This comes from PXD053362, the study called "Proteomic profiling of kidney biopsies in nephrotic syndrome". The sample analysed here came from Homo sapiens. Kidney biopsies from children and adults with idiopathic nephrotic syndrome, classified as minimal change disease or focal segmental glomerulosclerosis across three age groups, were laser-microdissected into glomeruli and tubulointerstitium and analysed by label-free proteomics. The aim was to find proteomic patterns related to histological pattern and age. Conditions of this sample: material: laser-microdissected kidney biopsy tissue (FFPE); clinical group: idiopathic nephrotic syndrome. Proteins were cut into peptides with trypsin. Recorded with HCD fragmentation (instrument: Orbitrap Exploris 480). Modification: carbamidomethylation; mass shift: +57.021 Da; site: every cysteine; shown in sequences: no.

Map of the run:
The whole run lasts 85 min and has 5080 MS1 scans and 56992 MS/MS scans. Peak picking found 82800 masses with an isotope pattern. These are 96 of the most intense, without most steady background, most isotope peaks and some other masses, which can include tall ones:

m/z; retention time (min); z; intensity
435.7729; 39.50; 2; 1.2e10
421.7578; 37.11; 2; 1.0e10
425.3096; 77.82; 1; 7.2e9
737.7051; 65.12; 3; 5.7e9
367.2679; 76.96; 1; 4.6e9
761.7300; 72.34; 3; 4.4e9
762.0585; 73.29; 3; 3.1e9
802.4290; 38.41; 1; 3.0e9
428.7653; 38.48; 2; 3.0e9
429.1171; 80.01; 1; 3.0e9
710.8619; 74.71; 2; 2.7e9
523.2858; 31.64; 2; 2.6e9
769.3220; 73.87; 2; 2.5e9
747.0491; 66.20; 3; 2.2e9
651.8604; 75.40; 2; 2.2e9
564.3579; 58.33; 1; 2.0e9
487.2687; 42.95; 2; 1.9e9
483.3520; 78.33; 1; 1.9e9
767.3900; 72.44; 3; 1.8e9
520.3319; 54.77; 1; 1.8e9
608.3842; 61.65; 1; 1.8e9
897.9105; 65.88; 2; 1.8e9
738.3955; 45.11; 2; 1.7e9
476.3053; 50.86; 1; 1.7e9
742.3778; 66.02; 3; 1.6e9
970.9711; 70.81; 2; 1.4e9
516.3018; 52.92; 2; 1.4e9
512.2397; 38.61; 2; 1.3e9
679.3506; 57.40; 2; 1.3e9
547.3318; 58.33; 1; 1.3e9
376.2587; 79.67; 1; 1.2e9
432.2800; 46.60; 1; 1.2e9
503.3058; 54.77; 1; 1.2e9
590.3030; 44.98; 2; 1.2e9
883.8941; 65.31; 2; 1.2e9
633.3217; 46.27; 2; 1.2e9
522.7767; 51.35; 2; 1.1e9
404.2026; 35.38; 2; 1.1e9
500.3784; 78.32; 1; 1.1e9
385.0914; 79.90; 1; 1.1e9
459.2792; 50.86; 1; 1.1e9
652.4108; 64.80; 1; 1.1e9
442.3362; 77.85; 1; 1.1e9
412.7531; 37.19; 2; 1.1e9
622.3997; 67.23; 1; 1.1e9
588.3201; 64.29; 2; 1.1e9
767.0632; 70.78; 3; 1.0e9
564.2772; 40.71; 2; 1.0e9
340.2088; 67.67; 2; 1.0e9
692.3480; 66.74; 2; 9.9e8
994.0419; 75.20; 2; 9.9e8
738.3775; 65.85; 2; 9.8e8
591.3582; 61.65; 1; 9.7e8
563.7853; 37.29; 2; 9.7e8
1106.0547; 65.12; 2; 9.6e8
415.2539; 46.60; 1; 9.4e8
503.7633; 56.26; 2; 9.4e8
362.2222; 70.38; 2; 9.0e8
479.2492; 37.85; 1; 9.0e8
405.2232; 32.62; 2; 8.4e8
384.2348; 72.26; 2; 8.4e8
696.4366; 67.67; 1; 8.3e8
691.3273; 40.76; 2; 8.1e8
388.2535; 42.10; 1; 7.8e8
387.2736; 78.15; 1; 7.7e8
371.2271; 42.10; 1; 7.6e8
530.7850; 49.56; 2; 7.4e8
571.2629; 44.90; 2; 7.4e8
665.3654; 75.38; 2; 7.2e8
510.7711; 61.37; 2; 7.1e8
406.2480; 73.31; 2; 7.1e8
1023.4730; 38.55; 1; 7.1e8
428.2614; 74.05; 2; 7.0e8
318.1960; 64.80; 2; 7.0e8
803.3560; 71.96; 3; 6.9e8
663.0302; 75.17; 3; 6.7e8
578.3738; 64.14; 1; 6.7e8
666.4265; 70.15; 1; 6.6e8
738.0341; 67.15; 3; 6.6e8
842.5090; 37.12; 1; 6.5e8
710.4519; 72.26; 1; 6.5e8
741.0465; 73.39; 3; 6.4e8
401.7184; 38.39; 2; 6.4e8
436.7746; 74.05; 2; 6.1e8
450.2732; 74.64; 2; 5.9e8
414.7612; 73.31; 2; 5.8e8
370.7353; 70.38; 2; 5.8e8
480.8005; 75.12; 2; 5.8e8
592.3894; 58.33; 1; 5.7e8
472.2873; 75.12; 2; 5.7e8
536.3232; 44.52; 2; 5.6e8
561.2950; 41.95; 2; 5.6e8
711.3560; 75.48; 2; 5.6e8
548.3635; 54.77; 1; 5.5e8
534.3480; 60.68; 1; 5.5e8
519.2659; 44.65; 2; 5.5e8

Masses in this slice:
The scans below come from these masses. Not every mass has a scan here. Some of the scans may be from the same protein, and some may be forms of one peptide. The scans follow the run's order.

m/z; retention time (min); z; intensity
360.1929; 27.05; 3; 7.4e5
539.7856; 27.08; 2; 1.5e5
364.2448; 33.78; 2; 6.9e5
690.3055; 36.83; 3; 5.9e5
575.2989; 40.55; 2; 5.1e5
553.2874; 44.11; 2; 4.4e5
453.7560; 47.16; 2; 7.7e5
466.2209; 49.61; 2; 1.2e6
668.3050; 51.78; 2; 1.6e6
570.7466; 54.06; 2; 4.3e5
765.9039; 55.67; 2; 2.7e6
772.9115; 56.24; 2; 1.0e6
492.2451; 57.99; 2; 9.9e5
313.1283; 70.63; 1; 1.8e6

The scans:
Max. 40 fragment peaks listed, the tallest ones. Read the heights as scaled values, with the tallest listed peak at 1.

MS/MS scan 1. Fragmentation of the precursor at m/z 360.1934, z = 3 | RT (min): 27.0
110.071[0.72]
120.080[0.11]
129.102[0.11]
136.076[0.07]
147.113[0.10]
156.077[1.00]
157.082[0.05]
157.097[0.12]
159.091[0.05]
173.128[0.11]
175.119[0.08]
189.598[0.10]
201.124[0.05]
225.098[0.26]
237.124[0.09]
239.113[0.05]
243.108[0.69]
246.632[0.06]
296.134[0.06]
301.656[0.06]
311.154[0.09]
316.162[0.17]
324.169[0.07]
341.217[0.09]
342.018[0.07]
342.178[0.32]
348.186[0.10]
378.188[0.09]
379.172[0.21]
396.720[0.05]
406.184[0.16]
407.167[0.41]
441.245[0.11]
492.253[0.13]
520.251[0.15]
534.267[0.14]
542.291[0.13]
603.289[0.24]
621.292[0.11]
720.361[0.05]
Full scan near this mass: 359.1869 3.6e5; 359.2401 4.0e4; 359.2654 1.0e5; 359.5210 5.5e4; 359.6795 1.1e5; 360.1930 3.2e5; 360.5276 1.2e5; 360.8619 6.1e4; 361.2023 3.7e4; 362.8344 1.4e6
Putative peptide: QGTHITVVSH
Posterior probability: 99%
Source protein: Pyruvate dehydrogenase E1 component subunit beta, mitochondrial (PDHB, P11177)
Matched peaks: 156.08 y1, 243.11 y2, 342.18 y3, 441.25 y4, 542.29 y5, 396.72 y7(2+), 225.10 y2-H2O, 324.17 y3-H2O, 406.18 b4-H2O, 407.17 b4-NH3, 520.25 b5-NH3, 621.29 b6-NH3, 311.15 b6-NH3(2+), 720.36 b7-NH3, 173.13 internal-TV-CO, 201.12 internal-TV, 239.11 internal-TH, 296.13 internal-GTH, 110.07 H immonium, 157.08 y1 13C

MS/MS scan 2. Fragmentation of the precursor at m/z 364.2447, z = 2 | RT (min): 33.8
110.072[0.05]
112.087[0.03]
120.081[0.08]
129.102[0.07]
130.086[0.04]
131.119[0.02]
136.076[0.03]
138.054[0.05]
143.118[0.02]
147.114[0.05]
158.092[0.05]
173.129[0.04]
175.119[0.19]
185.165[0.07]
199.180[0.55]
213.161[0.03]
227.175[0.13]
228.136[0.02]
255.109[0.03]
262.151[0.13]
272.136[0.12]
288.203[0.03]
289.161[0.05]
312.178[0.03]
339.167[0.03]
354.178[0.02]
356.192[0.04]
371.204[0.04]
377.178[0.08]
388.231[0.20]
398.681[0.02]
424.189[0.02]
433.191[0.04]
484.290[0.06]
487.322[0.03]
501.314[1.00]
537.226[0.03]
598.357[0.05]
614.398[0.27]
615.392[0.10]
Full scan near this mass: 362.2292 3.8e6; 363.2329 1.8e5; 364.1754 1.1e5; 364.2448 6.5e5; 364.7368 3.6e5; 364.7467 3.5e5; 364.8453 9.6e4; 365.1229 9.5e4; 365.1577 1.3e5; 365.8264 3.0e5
Putative peptide: ILLVGGR
Posterior probability: 98%
Source protein: Kelch-like protein 34 (KLHL34, Q8N239)
Matched peaks: 175.12 y1, 289.16 y3, 388.23 y4, 501.31 y5, 614.40 y6, 227.18 b2, 158.09 y1-NH3, 272.14 y3-NH3, 371.20 y4-NH3, 484.29 y5-NH3, 199.18 a2, 185.17 internal-LV-CO, 213.16 internal-LV, 112.09 R-NH3 immonium

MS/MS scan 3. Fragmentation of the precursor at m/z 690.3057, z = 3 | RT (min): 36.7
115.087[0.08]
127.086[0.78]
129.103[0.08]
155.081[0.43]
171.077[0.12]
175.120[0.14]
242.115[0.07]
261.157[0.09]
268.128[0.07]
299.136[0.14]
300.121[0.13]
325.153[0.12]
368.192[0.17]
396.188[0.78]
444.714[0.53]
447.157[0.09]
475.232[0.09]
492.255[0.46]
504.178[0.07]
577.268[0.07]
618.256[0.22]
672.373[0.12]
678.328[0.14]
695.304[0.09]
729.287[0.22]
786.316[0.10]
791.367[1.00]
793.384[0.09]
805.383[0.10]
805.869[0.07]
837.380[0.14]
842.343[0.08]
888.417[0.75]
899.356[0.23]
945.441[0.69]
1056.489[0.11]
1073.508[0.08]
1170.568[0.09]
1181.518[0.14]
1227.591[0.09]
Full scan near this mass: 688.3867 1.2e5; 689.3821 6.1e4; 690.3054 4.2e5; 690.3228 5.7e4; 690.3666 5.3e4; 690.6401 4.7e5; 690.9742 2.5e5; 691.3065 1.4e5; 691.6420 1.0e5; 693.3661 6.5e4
Putative peptide: GPP(+15.99)GAP(+15.99)GEM(+15.99)GPQGPP(+15.99)GEP(+15.99)GFR
Posterior probability: 70%
Source protein: Collagen alpha-2(IV) chain (COL4A2, P08572), if the peptide is right
Matched peaks: 175.12 y1, 492.26 y4, 678.33 y6, 791.37 y7, 888.42 y8, 444.71 y8(2+), 945.44 y9, 1073.51 y10, 1170.57 y11, 1227.59 y12, 837.38 y16(2+), 155.08 b2, 268.13 b3, 325.15 b4, 396.19 b5, 695.30 b8, 842.34 b9, 899.36 b10, 475.23 y4-NH3, 1056.49 y10-NH3, 577.27 y11-NH3(2+), 127.09 a2, 368.19 a5, 171.08 internal-P(+15.99)G, 242.12 internal-P(+15.99)GA, 299.14 internal-GAP(+15.99)G, 300.12 internal-P(+15.99)GE, 447.16 internal-P(+15.99)GEM(+15.99), 504.18 internal-P(+15.99)GEM(+15.99)G

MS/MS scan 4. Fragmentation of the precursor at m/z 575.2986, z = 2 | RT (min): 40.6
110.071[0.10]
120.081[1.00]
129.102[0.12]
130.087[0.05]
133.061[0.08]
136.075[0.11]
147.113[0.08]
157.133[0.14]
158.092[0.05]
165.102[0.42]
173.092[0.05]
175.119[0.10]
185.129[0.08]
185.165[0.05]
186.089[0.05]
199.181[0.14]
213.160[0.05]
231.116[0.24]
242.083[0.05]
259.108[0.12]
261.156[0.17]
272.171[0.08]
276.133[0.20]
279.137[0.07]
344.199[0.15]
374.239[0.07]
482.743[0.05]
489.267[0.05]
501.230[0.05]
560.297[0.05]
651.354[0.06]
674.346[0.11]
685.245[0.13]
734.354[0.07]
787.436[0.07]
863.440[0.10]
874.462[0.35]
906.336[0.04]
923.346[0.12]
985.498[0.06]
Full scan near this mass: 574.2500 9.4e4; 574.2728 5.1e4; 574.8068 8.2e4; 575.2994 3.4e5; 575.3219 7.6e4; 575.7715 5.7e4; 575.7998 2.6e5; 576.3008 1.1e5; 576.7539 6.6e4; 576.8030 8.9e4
Putative peptide: FQSLNADINK
Posterior probability: 99%
Source protein: Leukocyte elastase inhibitor (SERPINB1, P30740)
Matched peaks: 147.11 y1, 261.16 y2, 374.24 y3, 489.27 y4, 560.30 y5, 674.35 y6, 787.44 y7, 874.46 y8, 276.13 b2, 129.10 y1-H2O, 130.09 y1-NH3, 985.50 y9-NH3, 259.11 b2-NH3, 158.09 internal-NA-CO, 186.09 internal-NA, 120.08 F immonium

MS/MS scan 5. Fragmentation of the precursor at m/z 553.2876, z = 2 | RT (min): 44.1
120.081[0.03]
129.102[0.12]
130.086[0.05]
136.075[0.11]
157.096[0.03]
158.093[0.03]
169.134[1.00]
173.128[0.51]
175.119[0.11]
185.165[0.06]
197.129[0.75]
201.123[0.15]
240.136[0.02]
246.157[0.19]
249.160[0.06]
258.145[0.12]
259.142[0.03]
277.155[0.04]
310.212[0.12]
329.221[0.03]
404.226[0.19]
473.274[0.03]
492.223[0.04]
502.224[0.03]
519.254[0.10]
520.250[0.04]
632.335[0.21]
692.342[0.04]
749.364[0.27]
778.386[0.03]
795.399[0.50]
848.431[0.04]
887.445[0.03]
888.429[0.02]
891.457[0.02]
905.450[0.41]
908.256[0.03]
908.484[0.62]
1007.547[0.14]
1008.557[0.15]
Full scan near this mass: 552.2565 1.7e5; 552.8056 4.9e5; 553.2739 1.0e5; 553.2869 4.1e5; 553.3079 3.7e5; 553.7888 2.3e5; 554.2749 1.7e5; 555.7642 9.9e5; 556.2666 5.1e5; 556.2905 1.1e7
Putative peptide: TVGVGTVMDAR
Posterior probability: 99%
Source protein: Glucosamine-6-phosphate deaminase 1 (GNPDA1, P46926) (or a close relative)
Matched peaks: 175.12 y1, 246.16 y2, 492.22 y4, 692.34 y6, 749.36 y7, 848.43 y8, 905.45 y9, 201.12 b2, 258.15 b3, 158.09 y1-NH3, 887.45 y9-H2O, 888.43 y9-NH3, 240.14 b3-H2O, 173.13 a2

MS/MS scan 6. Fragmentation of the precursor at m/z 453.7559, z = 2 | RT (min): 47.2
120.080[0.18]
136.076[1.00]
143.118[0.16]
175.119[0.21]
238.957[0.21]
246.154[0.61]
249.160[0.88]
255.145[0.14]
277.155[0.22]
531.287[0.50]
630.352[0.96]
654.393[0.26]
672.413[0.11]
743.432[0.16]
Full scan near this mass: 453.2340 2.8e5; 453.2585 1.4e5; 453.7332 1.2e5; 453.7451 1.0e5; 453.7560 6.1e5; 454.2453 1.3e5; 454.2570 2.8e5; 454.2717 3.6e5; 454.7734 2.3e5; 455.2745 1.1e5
Putative peptide: YLVGLDAR
Posterior probability: 99%
Source protein: Sarcosine dehydrogenase, mitochondrial (SARDH, Q9UL12)
Matched peaks: 175.12 y1, 246.15 y2, 531.29 y5, 630.35 y6, 743.43 y7, 277.16 b2, 249.16 a2, 136.08 Y immonium

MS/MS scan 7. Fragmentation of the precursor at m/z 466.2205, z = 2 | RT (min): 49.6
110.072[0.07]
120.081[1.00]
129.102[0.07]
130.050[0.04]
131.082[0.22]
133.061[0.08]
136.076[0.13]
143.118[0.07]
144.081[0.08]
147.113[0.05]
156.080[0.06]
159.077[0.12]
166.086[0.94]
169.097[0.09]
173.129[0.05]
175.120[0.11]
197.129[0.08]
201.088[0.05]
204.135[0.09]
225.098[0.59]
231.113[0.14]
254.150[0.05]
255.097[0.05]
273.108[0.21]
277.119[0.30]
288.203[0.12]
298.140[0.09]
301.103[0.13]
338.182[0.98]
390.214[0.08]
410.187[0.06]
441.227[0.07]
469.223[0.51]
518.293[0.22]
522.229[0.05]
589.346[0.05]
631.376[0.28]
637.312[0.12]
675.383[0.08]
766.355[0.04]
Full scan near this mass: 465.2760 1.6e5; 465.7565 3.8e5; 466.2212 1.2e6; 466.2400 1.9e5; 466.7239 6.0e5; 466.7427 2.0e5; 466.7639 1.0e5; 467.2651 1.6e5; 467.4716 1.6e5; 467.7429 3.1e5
Putative peptide: SHIMPAEF
Posterior probability: 98%
Source protein: Ester hydrolase C11orf54 (C11orf54, Q9H0W9)
Matched peaks: 166.09 y1, 225.10 b2, 338.18 b3, 469.22 b4, 637.31 b6, 766.36 b7, 277.12 y2-H2O, 441.23 a4, 169.10 internal-PA, 201.09 internal-AE, 298.14 internal-PAE, 110.07 H immonium, 120.08 F immonium

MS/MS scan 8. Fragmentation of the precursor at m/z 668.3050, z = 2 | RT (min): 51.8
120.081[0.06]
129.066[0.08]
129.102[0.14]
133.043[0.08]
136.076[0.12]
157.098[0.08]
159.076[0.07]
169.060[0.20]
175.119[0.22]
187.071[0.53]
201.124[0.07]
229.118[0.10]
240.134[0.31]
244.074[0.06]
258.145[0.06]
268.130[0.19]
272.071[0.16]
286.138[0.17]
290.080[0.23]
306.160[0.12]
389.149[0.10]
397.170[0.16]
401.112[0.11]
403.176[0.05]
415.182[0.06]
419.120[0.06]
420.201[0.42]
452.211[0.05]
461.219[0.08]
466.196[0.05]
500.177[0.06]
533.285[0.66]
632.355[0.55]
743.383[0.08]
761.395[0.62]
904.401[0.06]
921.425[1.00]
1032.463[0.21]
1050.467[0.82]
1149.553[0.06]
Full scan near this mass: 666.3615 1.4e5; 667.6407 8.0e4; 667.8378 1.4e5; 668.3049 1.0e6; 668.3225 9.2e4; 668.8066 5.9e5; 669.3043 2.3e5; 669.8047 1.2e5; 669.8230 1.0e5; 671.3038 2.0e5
Putative peptide: EGVECEVINMR
Posterior probability: 99%
Source protein: Pyruvate dehydrogenase E1 component subunit beta, mitochondrial (PDHB, P11177)
Matched peaks: 175.12 y1, 306.16 y2, 420.20 y3, 533.29 y4, 632.36 y5, 761.40 y6, 921.43 y7, 461.22 y7(2+), 1050.47 y8, 187.07 b2, 286.14 b3, 415.18 b4, 403.18 y3-NH3, 743.38 y6-H2O, 904.40 y7-NH3, 452.21 y7-H2O(2+), 1032.46 y8-H2O, 169.06 b2-H2O, 268.13 b3-H2O, 397.17 b4-H2O, 159.08 a2, 258.15 a3, 129.10 internal-GV-CO, 157.10 internal-GV, 201.12 internal-VE-CO, 229.12 internal-VE, 272.07 internal-EC-H2O, 290.08 internal-EC, 389.15 internal-VEC, 401.11 internal-ECE-H2O, 419.12 internal-ECE, 133.04 C(cam) immonium

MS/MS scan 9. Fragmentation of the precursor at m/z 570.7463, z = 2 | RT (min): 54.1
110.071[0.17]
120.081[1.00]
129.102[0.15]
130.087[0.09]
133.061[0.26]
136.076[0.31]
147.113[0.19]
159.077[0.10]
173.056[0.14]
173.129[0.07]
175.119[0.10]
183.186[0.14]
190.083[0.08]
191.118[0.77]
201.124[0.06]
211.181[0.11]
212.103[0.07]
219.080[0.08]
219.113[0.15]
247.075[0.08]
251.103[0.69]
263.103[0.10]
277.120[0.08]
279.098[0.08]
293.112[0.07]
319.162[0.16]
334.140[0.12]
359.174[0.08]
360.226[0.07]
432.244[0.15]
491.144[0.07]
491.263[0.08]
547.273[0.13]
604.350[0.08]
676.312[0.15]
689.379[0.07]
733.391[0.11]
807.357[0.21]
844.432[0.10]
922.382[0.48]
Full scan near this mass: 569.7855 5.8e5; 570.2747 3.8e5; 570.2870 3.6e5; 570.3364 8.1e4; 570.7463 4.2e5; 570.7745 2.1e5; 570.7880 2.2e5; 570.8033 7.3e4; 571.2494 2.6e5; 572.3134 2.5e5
Putative peptide: AFDMEDLGDK
Posterior probability: 99%
Source protein: CDGSH iron-sulfur domain-containing protein 1 (CISD1, Q9NZ45)
Matched peaks: 147.11 y1, 319.16 y3, 432.24 y4, 547.27 y5, 676.31 y6, 807.36 y7, 922.38 y8, 219.11 b2, 334.14 b3, 129.10 y1-H2O, 130.09 y1-NH3, 191.12 a2, 173.06 internal-GD, 219.08 internal-DM-CO, 247.08 internal-DM, 263.10 internal-FD, 491.14 internal-DMED, 120.08 F immonium

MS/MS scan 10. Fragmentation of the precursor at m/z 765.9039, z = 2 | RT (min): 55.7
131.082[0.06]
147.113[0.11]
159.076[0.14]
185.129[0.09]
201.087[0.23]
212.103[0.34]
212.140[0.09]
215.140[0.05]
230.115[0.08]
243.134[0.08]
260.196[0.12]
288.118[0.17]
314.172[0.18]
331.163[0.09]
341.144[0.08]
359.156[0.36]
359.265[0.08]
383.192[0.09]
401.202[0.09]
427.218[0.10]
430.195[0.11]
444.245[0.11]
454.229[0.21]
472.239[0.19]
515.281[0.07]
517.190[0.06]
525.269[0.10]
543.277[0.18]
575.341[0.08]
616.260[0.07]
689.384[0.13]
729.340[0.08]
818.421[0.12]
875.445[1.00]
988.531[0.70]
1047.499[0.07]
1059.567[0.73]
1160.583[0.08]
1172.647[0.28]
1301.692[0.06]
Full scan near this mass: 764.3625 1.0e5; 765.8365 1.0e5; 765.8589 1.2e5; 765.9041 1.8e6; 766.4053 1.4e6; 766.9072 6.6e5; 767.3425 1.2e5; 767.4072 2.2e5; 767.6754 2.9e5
Putative peptide: ASAELALGENSEVLK
Posterior probability: 99%
Source protein: Aspartate aminotransferase, mitochondrial (GOT2, P00505)
Matched peaks: 147.11 y1, 260.20 y2, 359.27 y3, 575.34 y5, 689.38 y6, 818.42 y7, 875.45 y8, 988.53 y9, 1059.57 y10, 1172.65 y11, 1301.69 y12, 159.08 b2, 230.12 b3, 359.16 b4, 472.24 b5, 543.28 b6, 401.20 y7-NH3(2+), 212.10 b3-H2O, 341.14 b4-H2O, 454.23 b5-H2O, 525.27 b6-H2O, 131.08 a2, 331.16 a4, 444.25 a5, 515.28 a6, 185.13 internal-LA, 201.09 internal-AE, 215.14 internal-EL-CO, 243.13 internal-EL, 288.12 internal-SAE, 314.17 internal-AEL, 430.20 internal-NSEV

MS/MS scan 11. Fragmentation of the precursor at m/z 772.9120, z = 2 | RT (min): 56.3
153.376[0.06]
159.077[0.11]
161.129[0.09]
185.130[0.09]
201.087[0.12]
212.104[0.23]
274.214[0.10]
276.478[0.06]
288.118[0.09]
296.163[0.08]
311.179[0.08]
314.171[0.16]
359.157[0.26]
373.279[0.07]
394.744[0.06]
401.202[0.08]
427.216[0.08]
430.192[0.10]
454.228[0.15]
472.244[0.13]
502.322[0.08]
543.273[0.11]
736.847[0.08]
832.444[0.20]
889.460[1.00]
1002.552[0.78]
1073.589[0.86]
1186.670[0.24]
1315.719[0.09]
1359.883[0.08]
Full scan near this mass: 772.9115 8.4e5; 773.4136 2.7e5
Putative peptide: unassigned

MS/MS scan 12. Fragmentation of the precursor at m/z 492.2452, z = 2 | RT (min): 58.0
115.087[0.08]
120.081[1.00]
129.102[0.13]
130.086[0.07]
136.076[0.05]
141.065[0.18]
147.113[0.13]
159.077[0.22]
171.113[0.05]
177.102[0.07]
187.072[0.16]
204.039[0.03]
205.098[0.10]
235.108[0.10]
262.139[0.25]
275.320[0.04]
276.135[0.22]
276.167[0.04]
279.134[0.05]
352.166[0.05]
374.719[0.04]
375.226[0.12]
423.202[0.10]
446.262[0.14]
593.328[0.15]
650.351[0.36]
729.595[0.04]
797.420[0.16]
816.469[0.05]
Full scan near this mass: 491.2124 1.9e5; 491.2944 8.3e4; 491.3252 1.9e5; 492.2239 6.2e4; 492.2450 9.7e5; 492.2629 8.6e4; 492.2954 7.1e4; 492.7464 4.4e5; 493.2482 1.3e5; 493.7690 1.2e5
Putative peptide: ADFGFAIDK
Posterior probability: 99%
Source protein: Sarcosine dehydrogenase, mitochondrial (SARDH, Q9UL12)
Matched peaks: 147.11 y1, 262.14 y2, 375.23 y3, 446.26 y4, 593.33 y5, 650.35 y6, 797.42 y7, 187.07 b2, 129.10 y1-H2O, 130.09 y1-NH3, 159.08 a2, 177.10 internal-FG-CO, 205.10 internal-FG, 276.14 internal-GFA, 352.17 internal-FGF, 423.20 internal-FGFA, 120.08 F immonium

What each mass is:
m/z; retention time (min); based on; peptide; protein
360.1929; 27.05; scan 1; QGTHITVVSH; PDHB
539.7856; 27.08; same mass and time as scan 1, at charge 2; QGTHITVVSH; PDHB
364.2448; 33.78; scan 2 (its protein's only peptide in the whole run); ILLVGGR; KLHL34 (rests on one peptide)
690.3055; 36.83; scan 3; GPP(+15.99)GAP(+15.99)GEM(+15.99)GPQGPP(+15.99)GEP(+15.99)GFR (uncertain); COL4A2, if the peptide is right
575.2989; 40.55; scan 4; FQSLNADINK; SERPINB1
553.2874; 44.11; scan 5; TVGVGTVMDAR; GNPDA1 (or a close relative)
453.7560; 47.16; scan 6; YLVGLDAR; SARDH
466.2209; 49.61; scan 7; SHIMPAEF; C11orf54
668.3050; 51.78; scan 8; EGVECEVINMR; PDHB
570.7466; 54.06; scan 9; AFDMEDLGDK; CISD1
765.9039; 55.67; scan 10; ASAELALGENSEVLK; GOT2
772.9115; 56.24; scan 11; unknown; -
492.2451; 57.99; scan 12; ADFGFAIDK; SARDH
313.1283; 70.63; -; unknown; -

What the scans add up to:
- Scans 1 and 8: 2 peptides of Pyruvate dehydrogenase E1 component subunit beta, mitochondrial (PDHB, P11177). These scans cover residues 233-242 and 259-269 of its 359 residues.
- Scans 6 and 12: 2 peptides of Sarcosine dehydrogenase, mitochondrial (SARDH, Q9UL12). These scans cover residues 580-587 and 855-863 of its 918 residues.